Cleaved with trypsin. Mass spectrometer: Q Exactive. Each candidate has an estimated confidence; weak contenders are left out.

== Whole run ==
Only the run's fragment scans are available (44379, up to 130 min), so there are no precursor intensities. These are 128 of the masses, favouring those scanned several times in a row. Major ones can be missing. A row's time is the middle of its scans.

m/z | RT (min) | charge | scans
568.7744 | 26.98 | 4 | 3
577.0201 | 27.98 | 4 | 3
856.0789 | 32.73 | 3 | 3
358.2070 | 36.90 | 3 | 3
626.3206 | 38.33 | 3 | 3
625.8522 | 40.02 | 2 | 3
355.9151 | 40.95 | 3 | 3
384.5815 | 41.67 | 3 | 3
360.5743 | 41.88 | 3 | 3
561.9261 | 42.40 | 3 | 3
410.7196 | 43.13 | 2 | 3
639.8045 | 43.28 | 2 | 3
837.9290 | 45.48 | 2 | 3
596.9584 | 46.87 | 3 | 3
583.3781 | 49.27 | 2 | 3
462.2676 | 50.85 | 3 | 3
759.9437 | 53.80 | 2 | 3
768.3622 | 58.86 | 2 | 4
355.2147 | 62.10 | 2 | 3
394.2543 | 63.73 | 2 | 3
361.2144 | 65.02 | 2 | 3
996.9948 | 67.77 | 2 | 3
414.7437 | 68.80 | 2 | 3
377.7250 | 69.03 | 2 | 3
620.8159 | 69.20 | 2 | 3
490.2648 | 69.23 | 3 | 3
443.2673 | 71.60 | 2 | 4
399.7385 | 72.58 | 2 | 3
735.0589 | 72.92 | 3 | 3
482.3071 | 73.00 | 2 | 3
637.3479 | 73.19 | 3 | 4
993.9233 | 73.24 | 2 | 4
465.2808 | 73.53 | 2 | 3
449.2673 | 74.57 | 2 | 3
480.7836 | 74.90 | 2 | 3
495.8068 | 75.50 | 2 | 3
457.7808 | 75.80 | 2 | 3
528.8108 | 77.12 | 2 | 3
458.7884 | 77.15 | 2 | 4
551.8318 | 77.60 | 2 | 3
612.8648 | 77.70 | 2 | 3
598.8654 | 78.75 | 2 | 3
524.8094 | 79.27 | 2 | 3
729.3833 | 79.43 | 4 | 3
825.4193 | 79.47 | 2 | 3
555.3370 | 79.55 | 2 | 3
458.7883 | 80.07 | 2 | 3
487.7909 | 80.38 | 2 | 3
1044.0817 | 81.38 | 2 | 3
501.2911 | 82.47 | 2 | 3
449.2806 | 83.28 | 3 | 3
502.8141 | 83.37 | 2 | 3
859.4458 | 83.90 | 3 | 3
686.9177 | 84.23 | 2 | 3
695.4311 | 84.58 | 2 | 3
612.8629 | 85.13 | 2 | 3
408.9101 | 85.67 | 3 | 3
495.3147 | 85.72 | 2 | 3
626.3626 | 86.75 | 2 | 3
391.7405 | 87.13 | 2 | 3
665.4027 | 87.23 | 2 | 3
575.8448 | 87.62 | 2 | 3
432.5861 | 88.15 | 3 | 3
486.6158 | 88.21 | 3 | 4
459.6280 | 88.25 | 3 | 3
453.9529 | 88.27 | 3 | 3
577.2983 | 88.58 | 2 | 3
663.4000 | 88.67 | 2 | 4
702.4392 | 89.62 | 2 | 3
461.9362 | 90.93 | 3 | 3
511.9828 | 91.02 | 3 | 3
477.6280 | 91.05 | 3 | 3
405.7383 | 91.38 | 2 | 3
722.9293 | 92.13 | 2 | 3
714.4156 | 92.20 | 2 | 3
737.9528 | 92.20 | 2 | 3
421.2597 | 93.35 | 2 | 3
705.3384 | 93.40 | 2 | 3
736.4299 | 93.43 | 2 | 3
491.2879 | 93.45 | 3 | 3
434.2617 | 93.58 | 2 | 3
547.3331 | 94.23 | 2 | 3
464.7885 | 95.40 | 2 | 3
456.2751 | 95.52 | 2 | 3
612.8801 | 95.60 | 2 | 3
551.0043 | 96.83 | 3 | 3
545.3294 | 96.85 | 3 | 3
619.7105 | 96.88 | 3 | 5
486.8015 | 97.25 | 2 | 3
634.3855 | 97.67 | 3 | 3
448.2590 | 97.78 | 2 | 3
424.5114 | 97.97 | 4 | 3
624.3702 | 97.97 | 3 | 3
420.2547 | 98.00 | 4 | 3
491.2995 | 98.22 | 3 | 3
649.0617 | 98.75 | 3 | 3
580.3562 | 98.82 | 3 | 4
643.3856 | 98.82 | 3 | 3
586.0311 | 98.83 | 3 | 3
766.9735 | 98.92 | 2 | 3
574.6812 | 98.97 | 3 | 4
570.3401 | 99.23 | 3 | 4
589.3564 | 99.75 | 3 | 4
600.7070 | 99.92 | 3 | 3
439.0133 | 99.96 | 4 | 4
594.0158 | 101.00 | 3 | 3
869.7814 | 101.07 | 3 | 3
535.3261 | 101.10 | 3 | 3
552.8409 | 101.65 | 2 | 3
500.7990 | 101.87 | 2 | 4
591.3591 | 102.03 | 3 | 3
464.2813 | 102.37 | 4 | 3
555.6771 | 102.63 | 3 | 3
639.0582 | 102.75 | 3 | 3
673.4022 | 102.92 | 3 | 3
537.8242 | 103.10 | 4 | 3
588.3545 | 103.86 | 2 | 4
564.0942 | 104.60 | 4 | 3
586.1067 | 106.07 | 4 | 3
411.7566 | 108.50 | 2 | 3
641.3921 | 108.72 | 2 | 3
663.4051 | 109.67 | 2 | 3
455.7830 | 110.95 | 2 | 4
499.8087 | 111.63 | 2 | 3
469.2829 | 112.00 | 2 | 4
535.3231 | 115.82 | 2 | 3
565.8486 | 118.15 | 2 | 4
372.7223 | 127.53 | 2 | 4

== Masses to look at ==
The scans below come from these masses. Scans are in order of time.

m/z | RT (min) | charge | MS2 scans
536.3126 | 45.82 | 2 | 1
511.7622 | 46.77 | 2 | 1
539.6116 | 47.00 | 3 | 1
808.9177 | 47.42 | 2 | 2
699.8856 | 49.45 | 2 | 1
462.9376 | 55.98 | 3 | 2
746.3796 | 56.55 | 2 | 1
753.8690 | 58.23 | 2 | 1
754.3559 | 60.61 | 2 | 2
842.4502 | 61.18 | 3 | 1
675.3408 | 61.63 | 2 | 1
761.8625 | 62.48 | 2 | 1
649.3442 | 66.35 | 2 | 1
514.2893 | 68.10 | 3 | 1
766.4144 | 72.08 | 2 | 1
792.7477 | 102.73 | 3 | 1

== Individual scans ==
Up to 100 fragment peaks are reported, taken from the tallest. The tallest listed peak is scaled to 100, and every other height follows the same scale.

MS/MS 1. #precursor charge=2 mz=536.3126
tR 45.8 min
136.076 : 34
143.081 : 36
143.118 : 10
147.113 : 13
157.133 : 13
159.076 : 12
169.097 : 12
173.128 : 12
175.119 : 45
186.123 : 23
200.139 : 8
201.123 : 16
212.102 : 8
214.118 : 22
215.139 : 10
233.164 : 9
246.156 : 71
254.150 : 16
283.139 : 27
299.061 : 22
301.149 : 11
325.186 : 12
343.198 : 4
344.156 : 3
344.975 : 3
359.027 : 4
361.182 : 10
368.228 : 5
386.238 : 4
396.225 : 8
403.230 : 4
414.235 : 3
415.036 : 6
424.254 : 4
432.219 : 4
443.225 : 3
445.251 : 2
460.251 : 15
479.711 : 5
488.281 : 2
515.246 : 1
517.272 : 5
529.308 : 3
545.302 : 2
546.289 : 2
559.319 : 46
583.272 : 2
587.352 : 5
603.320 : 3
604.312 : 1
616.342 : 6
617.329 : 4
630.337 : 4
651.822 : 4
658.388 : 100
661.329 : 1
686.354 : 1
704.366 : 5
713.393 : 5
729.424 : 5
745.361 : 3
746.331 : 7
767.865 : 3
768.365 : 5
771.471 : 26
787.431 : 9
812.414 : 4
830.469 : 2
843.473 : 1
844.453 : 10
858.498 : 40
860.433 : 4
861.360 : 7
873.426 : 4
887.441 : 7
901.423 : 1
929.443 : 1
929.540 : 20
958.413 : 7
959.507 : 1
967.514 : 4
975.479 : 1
Peptide call: AAASIVVVDAR (confident)
Ions assigned: b2 at 143.08 | int. AS at 159.08 | int. SI-CO at 173.13 | y1 at 175.12 | a3 at 186.12 | int. SI at 201.12 | b3 at 214.12 | y2 at 246.16 | b4-H2O at 283.14 | b4 at 301.15 | int. AASI at 343.20 | y3-NH3 at 344.16 | y3 at 361.18 | y7++ at 386.24 | b5-H2O at 396.23 | b5 at 414.24 | y4-NH3 at 443.23 | y4 at 460.25 | y5 at 559.32 | y6 at 658.39 | y7 at 771.47 | y8 at 858.50 | y9 at 929.54

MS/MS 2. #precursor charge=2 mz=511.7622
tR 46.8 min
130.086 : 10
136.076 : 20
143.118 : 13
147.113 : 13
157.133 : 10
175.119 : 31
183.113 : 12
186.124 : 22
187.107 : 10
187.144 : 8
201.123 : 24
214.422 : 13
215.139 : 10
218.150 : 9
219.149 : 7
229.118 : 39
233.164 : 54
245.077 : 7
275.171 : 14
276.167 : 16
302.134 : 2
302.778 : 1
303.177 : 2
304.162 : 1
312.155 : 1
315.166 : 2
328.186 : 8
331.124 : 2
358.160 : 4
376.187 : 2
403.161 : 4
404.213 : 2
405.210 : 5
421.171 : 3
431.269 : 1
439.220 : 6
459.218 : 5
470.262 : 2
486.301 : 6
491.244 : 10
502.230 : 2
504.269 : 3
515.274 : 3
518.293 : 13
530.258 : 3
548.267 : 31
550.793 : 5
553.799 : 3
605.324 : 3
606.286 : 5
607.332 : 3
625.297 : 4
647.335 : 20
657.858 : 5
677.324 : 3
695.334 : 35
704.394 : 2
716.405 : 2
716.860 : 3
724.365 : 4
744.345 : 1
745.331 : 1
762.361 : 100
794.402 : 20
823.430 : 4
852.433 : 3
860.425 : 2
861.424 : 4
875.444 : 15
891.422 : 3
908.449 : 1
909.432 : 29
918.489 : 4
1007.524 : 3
Peptide call: IDVFGSEGKA (confident)
Ions assigned: a2 at 201.12 | y2 at 218.15 | b2 at 229.12 | y3 at 275.17 | int. VFG at 304.16 | int. EGK at 315.17 | b3 at 328.19 | int. GSEG at 331.12 | y4 at 404.21 | int. FGSE at 421.17 | y5 at 491.24 | y6-H2O at 530.26 | y6 at 548.27 | y7-H2O at 677.32 | y7 at 695.33 | y8 at 794.40 | y9-H2O at 891.42 | y9 at 909.43

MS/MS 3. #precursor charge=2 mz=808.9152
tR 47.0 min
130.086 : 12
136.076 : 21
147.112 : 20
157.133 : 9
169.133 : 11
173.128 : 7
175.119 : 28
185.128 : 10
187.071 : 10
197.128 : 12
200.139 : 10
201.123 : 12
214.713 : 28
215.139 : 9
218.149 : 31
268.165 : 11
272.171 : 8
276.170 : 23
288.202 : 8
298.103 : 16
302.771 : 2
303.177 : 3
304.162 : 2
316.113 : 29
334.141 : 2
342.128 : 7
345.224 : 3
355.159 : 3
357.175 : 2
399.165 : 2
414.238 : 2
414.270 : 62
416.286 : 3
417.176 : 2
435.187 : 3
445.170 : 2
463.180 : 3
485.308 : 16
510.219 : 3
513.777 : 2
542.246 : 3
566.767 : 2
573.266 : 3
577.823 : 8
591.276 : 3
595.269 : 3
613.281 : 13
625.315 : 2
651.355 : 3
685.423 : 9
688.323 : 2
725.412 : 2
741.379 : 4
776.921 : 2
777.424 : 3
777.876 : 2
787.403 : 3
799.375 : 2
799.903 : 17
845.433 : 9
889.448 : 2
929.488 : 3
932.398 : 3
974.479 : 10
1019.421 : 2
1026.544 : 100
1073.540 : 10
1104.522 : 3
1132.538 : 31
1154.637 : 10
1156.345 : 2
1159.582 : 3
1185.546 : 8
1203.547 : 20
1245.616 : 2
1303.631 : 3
Peptide call: EGEFKPEDSLAPVAK (confident)
Ions assigned: y1-NH3 at 130.09 | y1 at 147.11 | int. LA-CO at 157.13 | int. PV-CO at 169.13 | int. LA at 185.13 | b2 at 187.07 | int. PV at 197.13 | y2-H2O at 200.14 | y2-NH3 at 201.12 | y2 at 218.15 | int. APV at 268.17 | int. FK at 276.17 | b3-H2O at 298.10 | b3 at 316.11 | int. GEF at 334.14 | int. PED at 342.13 | y4 at 414.27 | a4 at 435.19 | b4-H2O at 445.17 | b4 at 463.18 | y5 at 485.31 | b9++ at 510.22 | y10++ at 513.78 | int. PEDSL at 542.25 | b5-H2O at 573.27 | y11++ at 577.82 | b5 at 591.28 | int. PEDSLA at 613.28 | y12++ at 651.36 | y7 at 685.42 | b6 at 688.32 | prec-H2O++ at 799.90 | y9 at 929.49 | b8 at 932.40 | b9 at 1019.42 | y10 at 1026.54 | y11 at 1154.64 | b11-H2O at 1185.55 | b11 at 1203.55

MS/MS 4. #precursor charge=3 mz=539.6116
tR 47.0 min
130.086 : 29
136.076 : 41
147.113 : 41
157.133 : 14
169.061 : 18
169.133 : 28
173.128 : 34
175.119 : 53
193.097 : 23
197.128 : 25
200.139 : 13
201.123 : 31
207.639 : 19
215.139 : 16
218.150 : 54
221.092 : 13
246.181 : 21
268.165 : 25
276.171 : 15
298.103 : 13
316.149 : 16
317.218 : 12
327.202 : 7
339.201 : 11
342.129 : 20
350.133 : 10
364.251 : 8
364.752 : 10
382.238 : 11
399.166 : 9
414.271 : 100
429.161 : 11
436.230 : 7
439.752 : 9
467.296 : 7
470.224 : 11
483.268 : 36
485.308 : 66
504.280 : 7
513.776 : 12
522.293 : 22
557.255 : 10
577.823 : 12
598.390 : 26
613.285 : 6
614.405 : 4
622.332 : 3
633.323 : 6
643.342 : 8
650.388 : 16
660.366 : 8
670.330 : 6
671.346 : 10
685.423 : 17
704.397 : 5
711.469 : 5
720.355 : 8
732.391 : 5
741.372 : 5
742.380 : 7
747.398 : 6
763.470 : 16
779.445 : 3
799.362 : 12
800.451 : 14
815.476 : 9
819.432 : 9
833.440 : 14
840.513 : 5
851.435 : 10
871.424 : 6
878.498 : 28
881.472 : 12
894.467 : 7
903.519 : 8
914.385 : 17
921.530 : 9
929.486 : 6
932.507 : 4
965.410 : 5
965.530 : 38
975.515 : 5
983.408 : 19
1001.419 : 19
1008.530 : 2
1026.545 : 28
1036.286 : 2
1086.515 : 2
Same neutral mass as scan 3, at another charge and at about the same time. The peaks in common include that scan's y2, y4, y5, y7, y9, y10, y10++ and y11++.
Peptide call: EGEFKPEDSLAPVAK (confident)
Ions assigned: y1-NH3 at 130.09 | y1 at 147.11 | b2-H2O at 169.06 | y2-H2O at 200.14 | y2-NH3 at 201.12 | y4++ at 207.64 | y2 at 218.15 | int. APV at 268.17 | b3-H2O at 298.10 | int. DSL at 316.15 | y3 at 317.22 | int. APVA at 339.20 | int. PED at 342.13 | y4 at 414.27 | int. PEDS at 429.16 | int. KPED at 470.22 | y5 at 485.31 | y10++ at 513.78 | y11++ at 577.82 | y6 at 598.39 | int. PEDSLA at 613.29 | y7 at 685.42 | b7-H2O at 799.36 | y8 at 800.45 | b8-H2O at 914.39 | y9 at 929.49 | b9-H2O at 1001.42 | y10-H2O at 1008.53 | y10 at 1026.55

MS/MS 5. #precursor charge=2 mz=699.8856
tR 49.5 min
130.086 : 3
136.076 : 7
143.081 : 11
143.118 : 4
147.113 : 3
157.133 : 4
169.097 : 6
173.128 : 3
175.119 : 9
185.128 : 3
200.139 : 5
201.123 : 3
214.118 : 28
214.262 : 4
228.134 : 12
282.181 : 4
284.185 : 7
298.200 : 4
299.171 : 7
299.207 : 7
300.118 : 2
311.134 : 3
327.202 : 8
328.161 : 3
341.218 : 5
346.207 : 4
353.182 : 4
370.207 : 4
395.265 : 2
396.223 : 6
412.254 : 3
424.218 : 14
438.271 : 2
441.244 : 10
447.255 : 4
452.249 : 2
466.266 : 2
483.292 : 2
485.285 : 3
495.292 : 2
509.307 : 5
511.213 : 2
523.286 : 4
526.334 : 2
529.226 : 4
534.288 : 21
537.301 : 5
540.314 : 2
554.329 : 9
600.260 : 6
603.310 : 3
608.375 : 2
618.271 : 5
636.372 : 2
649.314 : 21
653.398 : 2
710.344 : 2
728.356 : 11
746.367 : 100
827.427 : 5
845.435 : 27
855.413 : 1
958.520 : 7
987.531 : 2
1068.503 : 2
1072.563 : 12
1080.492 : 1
Peptide call: AAALNIVPN[+0.9840]STGAAK (confident)
Ions assigned: y1-NH3 at 130.09 | b2 at 143.08 | y1 at 147.11 | int. AL-CO at 157.13 | int. AL at 185.13 | y2-H2O at 200.14 | y2-NH3 at 201.12 | b3 at 214.12 | int. LN at 228.13 | int. ALN at 299.17 | a4 at 299.21 | int. PN[+0.9840]S at 300.12 | b4 at 327.20 | int. LNI at 341.22 | y4 at 346.21 | int. AALN at 370.21 | int. ALNI at 412.25 | b5-NH3 at 424.22 | b5 at 441.24 | y5 at 447.26 | a6 at 526.33 | int. PN[+0.9840]STGA at 529.23 | y6 at 534.29 | b6-NH3 at 537.30 | b6 at 554.33 | b7-NH3 at 636.37 | y7 at 649.31 | b7 at 653.40 | y8-H2O at 728.36 | y8 at 746.37 | y9-H2O at 827.43 | y9 at 845.44 | y10 at 958.52 | y11 at 1072.56

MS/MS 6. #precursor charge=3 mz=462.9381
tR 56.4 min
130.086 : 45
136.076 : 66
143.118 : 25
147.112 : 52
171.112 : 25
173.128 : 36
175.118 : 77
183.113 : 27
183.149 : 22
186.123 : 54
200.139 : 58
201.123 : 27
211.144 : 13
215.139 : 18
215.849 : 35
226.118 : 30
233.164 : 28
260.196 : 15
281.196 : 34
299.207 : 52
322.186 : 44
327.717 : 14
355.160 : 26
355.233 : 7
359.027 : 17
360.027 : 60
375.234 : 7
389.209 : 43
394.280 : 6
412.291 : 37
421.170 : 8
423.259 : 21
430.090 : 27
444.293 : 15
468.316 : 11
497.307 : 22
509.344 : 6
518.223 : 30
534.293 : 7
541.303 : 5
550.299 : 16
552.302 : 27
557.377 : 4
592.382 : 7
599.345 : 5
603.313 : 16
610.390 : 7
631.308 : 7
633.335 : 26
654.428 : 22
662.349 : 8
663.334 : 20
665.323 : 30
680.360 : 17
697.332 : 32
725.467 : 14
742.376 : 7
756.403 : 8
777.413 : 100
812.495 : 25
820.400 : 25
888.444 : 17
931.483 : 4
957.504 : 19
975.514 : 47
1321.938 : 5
Peptide call: LGKLPTPQEYLK (confident)
Ions assigned: y1-NH3 at 130.09 | immonium Y at 136.08 | a2 at 143.12 | y1 at 147.11 | b2 at 171.11 | int. LP-CO at 183.15 | int. GK at 186.12 | int. LP at 211.14 | int. PQ at 226.12 | y2 at 260.20 | b3-H2O at 281.20 | b3 at 299.21 | int. PQE at 355.16 | y6++ at 389.21 | b4-H2O at 394.28 | b4 at 412.29 | int. QEY at 421.17 | y3 at 423.26 | b5 at 509.34 | int. PQEY at 518.22 | y4-H2O at 534.29 | y4 at 552.30 | b6-H2O at 592.38 | b6 at 610.39 | int. PQEYL at 631.31 | y5-H2O at 662.35 | y5-NH3 at 663.33 | y5 at 680.36 | y6 at 777.41 | y8-H2O at 957.50 | y8 at 975.51

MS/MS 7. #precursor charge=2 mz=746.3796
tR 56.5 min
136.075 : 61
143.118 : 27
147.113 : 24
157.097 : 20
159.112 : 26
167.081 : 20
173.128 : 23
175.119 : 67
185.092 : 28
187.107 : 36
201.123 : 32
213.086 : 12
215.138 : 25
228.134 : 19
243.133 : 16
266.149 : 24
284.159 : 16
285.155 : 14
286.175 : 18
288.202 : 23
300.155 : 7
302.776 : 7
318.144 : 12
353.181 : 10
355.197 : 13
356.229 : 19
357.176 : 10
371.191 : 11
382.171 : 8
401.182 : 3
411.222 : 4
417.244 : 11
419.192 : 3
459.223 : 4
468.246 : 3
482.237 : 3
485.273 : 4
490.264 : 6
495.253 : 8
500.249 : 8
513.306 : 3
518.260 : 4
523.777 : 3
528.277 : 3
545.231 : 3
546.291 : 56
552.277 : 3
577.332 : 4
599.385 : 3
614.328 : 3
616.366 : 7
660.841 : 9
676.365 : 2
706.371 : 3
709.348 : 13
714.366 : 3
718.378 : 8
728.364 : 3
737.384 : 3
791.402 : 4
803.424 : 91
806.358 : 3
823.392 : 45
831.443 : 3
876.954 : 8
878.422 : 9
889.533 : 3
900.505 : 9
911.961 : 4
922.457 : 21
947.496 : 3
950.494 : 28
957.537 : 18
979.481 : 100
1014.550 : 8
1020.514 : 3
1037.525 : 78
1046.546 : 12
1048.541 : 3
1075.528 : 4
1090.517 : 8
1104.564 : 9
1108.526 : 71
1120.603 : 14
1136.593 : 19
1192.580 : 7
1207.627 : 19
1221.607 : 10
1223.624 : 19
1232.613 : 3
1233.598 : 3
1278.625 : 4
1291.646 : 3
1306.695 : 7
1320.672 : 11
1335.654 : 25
Peptide call: GVGGLEGVNYEEIR (confident)
Ions assigned: immonium Y at 136.08 | b2 at 157.10 | y1 at 175.12 | int. GGL at 228.13 | y2 at 288.20 | int. GLE at 300.16 | int. GGLE at 357.18 | y3 at 417.24 | b6-H2O at 495.25 | y4-H2O at 528.28 | y4 at 546.29 | b7-H2O at 552.28 | y5 at 709.35 | y6-NH3 at 806.36 | y6 at 823.39 | y7 at 922.46 | y8 at 979.48 | y9-H2O at 1090.52 | y9 at 1108.53 | y10 at 1221.61 | y11 at 1278.63 | y12 at 1335.65

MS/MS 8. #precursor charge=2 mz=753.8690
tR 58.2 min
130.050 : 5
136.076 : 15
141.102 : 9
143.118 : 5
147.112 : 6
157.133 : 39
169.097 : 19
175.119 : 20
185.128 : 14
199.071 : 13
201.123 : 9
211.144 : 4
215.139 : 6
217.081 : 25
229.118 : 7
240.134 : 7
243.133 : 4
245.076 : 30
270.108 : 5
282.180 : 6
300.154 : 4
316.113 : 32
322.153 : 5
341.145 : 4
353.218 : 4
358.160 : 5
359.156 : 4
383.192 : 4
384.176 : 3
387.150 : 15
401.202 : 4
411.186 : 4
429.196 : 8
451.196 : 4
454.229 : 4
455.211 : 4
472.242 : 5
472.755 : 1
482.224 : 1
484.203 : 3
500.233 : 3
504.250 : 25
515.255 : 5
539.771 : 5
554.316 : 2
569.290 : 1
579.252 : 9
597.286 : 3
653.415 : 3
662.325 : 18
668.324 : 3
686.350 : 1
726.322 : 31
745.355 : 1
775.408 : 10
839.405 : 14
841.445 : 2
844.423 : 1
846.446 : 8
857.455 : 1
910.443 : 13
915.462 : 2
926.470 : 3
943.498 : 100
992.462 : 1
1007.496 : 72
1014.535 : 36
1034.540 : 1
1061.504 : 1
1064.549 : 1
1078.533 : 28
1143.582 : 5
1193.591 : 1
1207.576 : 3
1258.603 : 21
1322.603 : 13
Peptide call: ALDEAPAIFQEM[+15.9949]R (confident)
Ions assigned: a2 at 157.13 | y1 at 175.12 | b2 at 185.13 | int. APA at 240.13 | int. PAI at 282.18 | b3 at 300.15 | int. DEA at 316.11 | y2 at 322.15 | int. APAI at 353.22 | int. LDE at 358.16 | a4 at 401.20 | b4-H2O at 411.19 | b4 at 429.20 | y3 at 451.20 | a5 at 472.24 | b5-H2O at 482.22 | b5 at 500.23 | y8++ at 504.25 | y4-CH4SO at 515.26 | y9++ at 539.77 | a6 at 569.29 | y4 at 579.25 | b6 at 597.29 | y5-CH4SO at 662.33 | b7 at 668.32 | int. PAIFQE at 686.35 | y5 at 726.32 | prec-NH3++ at 745.36 | y6-CH4SO at 775.41 | y6 at 839.41 | y7-CH4SO at 846.45 | y7 at 910.44 | y8-CH4SO at 943.50 | y8 at 1007.50 | y9-CH4SO at 1014.54 | y9-NH3 at 1061.50 | y9 at 1078.53 | y10-CH4SO at 1143.58 | y10 at 1207.58 | y11-CH4SO at 1258.60 | y11 at 1322.60

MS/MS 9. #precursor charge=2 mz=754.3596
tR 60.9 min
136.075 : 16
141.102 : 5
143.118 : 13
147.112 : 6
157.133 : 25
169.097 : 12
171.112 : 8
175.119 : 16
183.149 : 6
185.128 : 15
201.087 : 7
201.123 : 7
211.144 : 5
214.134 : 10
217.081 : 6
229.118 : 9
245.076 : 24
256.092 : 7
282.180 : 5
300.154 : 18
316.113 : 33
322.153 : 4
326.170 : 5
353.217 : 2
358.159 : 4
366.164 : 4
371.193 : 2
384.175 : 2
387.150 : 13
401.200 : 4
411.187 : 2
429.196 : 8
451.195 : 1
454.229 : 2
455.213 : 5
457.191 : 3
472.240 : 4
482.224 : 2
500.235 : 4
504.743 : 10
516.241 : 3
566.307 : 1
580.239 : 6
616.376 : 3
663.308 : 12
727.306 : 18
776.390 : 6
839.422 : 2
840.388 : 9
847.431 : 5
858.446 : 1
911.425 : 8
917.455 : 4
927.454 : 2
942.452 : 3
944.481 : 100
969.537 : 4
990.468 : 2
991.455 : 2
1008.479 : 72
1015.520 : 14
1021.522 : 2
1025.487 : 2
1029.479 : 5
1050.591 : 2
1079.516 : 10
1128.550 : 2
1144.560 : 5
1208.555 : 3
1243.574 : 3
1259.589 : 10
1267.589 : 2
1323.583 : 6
Compared with scan 8, this peptide measures about 0.98 Da heavier. Shared peaks include that scan's b2, b3, b4, b5, y1, y2 and y3. Shifted by that mass: scan 8's y4 to 580.24, y5 to 727.31, y6 to 840.39, y7 to 911.43, y8 to 1008.48.
Peptide call: ALDEAPAIFQ[+0.9840]EM[+15.9949]R (confident)
Ions assigned: a2 at 157.13 | y1 at 175.12 | b2 at 185.13 | int. PAI at 282.18 | b3 at 300.15 | int. DEA at 316.11 | y2 at 322.15 | int. APAI at 353.22 | int. LDE at 358.16 | a4 at 401.20 | b4-H2O at 411.19 | b4 at 429.20 | y3 at 451.20 | a5 at 472.24 | b5-H2O at 482.22 | b5 at 500.24 | y8++ at 504.74 | y4-CH4SO at 516.24 | y4 at 580.24 | y5-CH4SO at 663.31 | y5 at 727.31 | y6-CH4SO at 776.39 | y6 at 840.39 | y7-CH4SO at 847.43 | y7 at 911.43 | y8-CH4SO at 944.48 | y8-H2O at 990.47 | y8-NH3 at 991.46 | y8 at 1008.48 | y9-CH4SO at 1015.52 | y9 at 1079.52 | y10-CH4SO at 1144.56 | y10 at 1208.56 | y11-CH4SO at 1259.59 | y11 at 1323.58

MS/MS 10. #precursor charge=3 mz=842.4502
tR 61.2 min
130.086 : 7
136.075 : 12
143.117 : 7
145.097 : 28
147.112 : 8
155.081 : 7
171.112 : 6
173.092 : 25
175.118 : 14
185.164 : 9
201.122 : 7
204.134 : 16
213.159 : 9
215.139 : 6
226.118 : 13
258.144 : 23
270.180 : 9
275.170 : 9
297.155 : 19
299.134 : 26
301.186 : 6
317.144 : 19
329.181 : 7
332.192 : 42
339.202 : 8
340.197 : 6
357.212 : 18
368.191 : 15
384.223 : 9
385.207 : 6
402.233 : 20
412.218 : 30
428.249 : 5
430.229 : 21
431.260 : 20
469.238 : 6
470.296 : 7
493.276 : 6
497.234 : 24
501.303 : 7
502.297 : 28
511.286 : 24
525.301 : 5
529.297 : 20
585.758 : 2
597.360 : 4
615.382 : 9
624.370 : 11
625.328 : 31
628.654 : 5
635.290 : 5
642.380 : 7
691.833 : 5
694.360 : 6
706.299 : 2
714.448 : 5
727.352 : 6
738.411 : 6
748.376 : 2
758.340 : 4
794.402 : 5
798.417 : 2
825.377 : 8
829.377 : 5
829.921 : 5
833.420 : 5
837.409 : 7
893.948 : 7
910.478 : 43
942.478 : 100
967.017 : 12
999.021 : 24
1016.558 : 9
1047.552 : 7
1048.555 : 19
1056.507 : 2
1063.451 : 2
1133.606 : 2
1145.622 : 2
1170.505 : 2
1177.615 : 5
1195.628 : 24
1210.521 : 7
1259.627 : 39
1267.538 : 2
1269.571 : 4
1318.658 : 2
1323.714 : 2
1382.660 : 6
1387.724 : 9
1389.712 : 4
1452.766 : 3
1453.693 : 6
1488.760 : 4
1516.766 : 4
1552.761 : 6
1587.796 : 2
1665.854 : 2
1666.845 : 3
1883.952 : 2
Peptide call: TASGIVLPGAAAEKPDM[+15.9949]GEVIAVGAGK (confident)
Ions assigned: y1-NH3 at 130.09 | int. GI-CO at 143.12 | a2 at 145.10 | y1 at 147.11 | b2-H2O at 155.08 | int. GI at 171.11 | b2 at 173.09 | int. IV-CO at 185.16 | y2 at 204.13 | int. IV at 213.16 | int. PGA at 226.12 | y3-NH3 at 258.14 | int. GIV at 270.18 | y3 at 275.17 | int. PGAA at 297.16 | b4-H2O at 299.13 | b4 at 317.14 | int. AEK at 329.18 | y4 at 332.19 | int. LPGA at 339.20 | int. SGIV at 357.21 | int. PGAAA at 368.19 | a5 at 402.23 | b5-H2O at 412.22 | b5 at 430.23 | y5 at 431.26 | int. PGAAAE at 497.23 | a6 at 501.30 | y6 at 502.30 | b6-H2O at 511.29 | b6 at 529.30 | y7 at 615.38 | b7-H2O at 624.37 | b7 at 642.38 | y14++ at 694.36 | y8 at 714.45 | y16++ at 794.40 | y17++ at 829.92 | y19++ at 893.95 | y20-CH4SO++ at 910.48 | y20++ at 942.48 | y21-CH4SO++ at 967.02 | y21++ at 999.02 | y22-CH4SO++ at 1016.56 | y11 at 1047.55 | y22++ at 1048.56 | y24++ at 1133.61 | y13-CH4SO at 1195.63 | y13 at 1259.63 | y14 at 1387.72 | y15-CH4SO at 1452.77 | y15 at 1516.77 | y16 at 1587.80 | y20 at 1883.95

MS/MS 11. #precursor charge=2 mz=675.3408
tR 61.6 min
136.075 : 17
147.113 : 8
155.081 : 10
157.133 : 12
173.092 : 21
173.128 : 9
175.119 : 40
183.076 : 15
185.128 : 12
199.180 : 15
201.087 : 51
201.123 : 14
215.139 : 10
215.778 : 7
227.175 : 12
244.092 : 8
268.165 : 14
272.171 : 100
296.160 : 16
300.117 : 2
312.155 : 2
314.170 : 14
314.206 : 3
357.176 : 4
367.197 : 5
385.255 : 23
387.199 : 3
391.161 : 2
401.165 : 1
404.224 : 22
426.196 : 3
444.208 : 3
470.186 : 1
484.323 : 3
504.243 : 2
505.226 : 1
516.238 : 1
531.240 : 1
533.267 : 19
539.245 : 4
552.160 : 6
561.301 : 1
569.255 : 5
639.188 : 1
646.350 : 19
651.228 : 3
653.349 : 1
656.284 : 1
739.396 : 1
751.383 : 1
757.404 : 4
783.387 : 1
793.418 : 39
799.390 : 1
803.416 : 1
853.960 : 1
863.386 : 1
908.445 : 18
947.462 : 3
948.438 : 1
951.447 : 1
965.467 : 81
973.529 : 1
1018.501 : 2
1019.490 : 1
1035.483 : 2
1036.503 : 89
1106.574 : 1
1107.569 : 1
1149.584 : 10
Peptide call: EAIAGDFLEGATR (confident)
Ions assigned: int. AI-CO at 157.13 | a2 at 173.09 | y1 at 175.12 | b2-H2O at 183.08 | int. AI at 185.13 | b2 at 201.09 | int. AGD at 244.09 | b3-H2O at 296.16 | b3 at 314.17 | int. IAGD at 357.18 | b4-H2O at 367.20 | y4-NH3 at 387.20 | int. AGDF at 391.16 | y4 at 404.22 | int. DFLE at 505.23 | y5-NH3 at 516.24 | y5 at 533.27 | b6-H2O at 539.25 | y6 at 646.35 | y7 at 793.42 | b8-H2O at 799.39 | y8 at 908.45 | y9-H2O at 947.46 | y9-NH3 at 948.44 | y9 at 965.47 | y10-H2O at 1018.50 | y10 at 1036.50 | y11 at 1149.58

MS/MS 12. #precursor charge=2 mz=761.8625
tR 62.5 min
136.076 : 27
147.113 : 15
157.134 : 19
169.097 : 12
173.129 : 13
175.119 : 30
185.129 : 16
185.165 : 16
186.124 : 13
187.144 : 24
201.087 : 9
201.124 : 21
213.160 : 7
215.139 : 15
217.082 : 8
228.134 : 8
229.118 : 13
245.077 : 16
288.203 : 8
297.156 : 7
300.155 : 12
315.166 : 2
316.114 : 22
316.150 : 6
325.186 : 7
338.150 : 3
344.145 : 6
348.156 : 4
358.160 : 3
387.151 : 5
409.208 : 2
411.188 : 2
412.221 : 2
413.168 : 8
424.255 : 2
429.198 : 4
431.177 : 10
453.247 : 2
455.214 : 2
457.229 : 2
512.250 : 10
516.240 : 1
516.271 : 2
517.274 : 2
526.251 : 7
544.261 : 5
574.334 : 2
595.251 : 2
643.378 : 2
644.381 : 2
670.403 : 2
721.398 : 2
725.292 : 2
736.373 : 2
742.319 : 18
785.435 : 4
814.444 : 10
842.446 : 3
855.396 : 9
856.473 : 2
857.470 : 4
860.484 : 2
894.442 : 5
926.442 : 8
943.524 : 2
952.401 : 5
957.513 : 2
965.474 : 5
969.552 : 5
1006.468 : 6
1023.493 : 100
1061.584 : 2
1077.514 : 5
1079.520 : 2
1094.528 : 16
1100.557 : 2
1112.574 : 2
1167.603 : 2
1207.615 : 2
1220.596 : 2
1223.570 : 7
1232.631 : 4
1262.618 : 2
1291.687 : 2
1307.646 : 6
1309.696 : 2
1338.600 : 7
Relative to scan 8, the neutral mass is about 15.99 Da heavier. Recurring here: that scan's b2, b3, b4 and y1. Shifted by that mass: scan 8's y2 to 338.15, y4 to 595.25, y5 to 742.32, y6 to 855.40, y7 to 926.44.
Peptide call: ALDEAPAIFQEM[+31.9898]R (probable)
Ions assigned: a2 at 157.13 | y1 at 175.12 | b2 at 185.13 | b3 at 300.16 | int. DEA at 316.11 | y2 at 338.15 | int. LDE at 358.16 | b4-H2O at 411.19 | int. DEAP at 413.17 | b4 at 429.20 | y7-NH3++ at 455.21 | y8++ at 512.25 | y4 at 595.25 | y5-NH3 at 725.29 | y5 at 742.32 | y6 at 855.40 | y7 at 926.44 | y8-NH3 at 1006.47 | y8 at 1023.49 | y9 at 1094.53 | y10 at 1223.57 | y11 at 1338.60

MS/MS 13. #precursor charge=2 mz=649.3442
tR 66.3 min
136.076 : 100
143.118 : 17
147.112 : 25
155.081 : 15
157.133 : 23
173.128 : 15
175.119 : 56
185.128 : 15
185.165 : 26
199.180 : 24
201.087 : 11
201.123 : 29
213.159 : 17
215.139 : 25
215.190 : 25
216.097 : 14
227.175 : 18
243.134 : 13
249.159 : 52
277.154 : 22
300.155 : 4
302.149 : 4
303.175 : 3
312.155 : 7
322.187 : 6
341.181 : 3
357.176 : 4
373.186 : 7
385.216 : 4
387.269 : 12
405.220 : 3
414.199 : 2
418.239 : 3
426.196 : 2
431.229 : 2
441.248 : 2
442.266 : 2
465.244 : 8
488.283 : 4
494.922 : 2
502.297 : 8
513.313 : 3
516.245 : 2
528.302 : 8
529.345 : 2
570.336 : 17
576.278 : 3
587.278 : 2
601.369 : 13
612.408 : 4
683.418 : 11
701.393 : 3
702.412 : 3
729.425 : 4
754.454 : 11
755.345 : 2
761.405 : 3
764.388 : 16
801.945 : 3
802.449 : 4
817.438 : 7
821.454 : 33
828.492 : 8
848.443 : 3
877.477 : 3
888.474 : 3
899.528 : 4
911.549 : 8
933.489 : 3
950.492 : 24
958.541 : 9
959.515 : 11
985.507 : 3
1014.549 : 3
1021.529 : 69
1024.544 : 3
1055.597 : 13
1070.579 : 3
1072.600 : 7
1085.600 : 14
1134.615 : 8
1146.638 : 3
Peptide call: YLAQ[+0.9840]GYVDLVR (confident)
Ions assigned: immonium Y at 136.08 | int. LA-CO at 157.13 | y1 at 175.12 | int. LA at 185.13 | int. LV-CO at 185.17 | int. AQ[+0.9840] at 201.09 | int. LV at 213.16 | a2 at 249.16 | b2 at 277.15 | y3 at 387.27 | y4 at 502.30 | b5-H2O at 516.25 | y5 at 601.37 | y7 at 821.45 | y8 at 950.49 | y9 at 1021.53 | y10 at 1134.62

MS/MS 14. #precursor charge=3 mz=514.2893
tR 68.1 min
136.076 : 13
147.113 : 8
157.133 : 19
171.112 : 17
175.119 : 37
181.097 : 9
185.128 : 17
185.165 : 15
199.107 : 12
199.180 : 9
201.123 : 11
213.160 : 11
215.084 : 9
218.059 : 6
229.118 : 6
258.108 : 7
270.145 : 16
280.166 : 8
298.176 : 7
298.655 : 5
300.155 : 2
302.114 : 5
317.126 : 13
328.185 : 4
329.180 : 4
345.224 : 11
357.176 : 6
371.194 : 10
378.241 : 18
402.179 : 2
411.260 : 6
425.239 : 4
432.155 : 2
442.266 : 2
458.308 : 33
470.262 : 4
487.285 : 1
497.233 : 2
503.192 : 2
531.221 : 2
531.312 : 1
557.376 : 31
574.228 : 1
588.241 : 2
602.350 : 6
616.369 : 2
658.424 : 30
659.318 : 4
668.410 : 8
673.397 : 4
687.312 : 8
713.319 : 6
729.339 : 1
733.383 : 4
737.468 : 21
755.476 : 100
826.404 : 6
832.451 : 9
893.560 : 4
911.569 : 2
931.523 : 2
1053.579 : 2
Peptide call: LAADVC[+57.0215]GVPTVLVAR (confident)
Ions assigned: a2 at 157.13 | int. VA at 171.11 | y1 at 175.12 | int. PT-H2O at 181.10 | b2 at 185.13 | int. VL-CO at 185.17 | int. PT at 199.11 | int. TV at 201.12 | int. VL at 213.16 | int. C[+57.0215]G at 218.06 | int. AAD at 258.11 | int. VPT-H2O at 280.17 | int. VPT at 298.18 | int. VC[+57.0215]G at 317.13 | y3 at 345.22 | int. AADV at 357.18 | b4 at 371.19 | y7++ at 378.24 | int. PTVL at 411.26 | int. DVC[+57.0215]G at 432.16 | a5 at 442.27 | y4 at 458.31 | b5 at 470.26 | y5 at 557.38 | y6 at 658.42 | a7 at 659.32 | b7 at 687.31 | y7-H2O at 737.47 | y7 at 755.48 | y9-H2O at 893.56 | y9 at 911.57 | y10-H2O at 1053.58

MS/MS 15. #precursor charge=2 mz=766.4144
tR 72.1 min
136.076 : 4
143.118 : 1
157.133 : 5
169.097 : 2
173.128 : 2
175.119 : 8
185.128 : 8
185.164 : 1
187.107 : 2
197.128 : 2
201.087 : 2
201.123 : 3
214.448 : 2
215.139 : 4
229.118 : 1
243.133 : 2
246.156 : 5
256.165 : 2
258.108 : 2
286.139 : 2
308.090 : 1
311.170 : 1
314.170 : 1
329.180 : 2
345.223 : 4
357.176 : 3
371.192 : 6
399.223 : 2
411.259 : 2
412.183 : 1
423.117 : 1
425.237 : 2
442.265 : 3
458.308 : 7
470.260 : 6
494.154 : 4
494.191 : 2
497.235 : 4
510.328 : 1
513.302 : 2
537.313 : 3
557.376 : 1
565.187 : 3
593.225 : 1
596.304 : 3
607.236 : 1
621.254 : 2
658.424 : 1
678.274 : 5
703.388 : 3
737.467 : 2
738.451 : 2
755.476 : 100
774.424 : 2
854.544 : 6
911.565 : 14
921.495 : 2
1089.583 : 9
Compared with scan 14, this peptide measures about 9.03 Da lighter. The peaks in common include scan 14's b5, y1, y3, y4, y5, y6, y7 and y9. Moved by the same mass: that scan's b7 to 678.27.
Peptide call: LAADVC[+47.9847]GVPTVLVAR (probable)
Ions assigned: a2 at 157.13 | int. TV-CO at 173.13 | y1 at 175.12 | b2 at 185.13 | int. VP at 197.13 | int. TV at 201.12 | y2 at 246.16 | b3 at 256.17 | int. AAD at 258.11 | int. ADV at 286.14 | int. VC[+47.9847]G at 308.09 | y3 at 345.22 | int. AADV at 357.18 | b4 at 371.19 | int. PTVL at 411.26 | int. DVC[+47.9847]G at 423.12 | a5 at 442.27 | y4 at 458.31 | b5 at 470.26 | int. PTVLV at 510.33 | y5 at 557.38 | b6 at 621.25 | y6 at 658.42 | b7 at 678.27 | y7-H2O at 737.47 | y7-NH3 at 738.45 | y7 at 755.48 | y8 at 854.54 | y9 at 911.57

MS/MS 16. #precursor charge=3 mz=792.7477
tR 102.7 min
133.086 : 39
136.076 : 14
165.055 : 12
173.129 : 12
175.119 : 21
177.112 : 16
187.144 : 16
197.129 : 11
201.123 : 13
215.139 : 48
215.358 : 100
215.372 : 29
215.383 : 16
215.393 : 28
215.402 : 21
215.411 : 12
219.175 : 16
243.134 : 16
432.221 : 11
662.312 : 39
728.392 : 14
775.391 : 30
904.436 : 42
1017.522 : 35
Peptide call: TLIDLVAESSISELEITEAEGR with an M+1 precursor (probable)
Ions assigned: int. SI-CO at 173.13 | y1 at 175.12 | a2 at 187.14 | b2-H2O at 197.13 | int. SI at 201.12 | b2 at 215.14 | int. EL at 243.13 | y4 at 432.22 | y6 at 662.31 | y7 at 775.39 | y8 at 904.44 | y9 at 1017.52

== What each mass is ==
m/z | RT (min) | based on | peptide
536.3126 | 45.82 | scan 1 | AAASIVVVDAR
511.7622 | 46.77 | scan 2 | IDVFGSEGKA
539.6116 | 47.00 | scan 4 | EGEFKPEDSLAPVAK
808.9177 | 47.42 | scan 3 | EGEFKPEDSLAPVAK
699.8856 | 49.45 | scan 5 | AAALNIVPN[+0.9840]STGAAK
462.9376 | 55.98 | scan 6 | LGKLPTPQEYLK
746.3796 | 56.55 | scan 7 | GVGGLEGVNYEEIR
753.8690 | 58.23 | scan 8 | ALDEAPAIFQEM[+15.9949]R
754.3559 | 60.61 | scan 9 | ALDEAPAIFQ[+0.9840]EM[+15.9949]R
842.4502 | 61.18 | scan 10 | TASGIVLPGAAAEKPDM[+15.9949]GEVIAVGAGK
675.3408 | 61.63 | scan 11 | EAIAGDFLEGATR
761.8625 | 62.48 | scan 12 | ALDEAPAIFQEM[+31.9898]R
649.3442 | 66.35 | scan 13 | YLAQ[+0.9840]GYVDLVR
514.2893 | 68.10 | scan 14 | LAADVC[+57.0215]GVPTVLVAR
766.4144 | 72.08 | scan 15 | LAADVC[+47.9847]GVPTVLVAR
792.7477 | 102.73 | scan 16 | TLIDLVAESSISELEITEAEGR with an M+1 precursor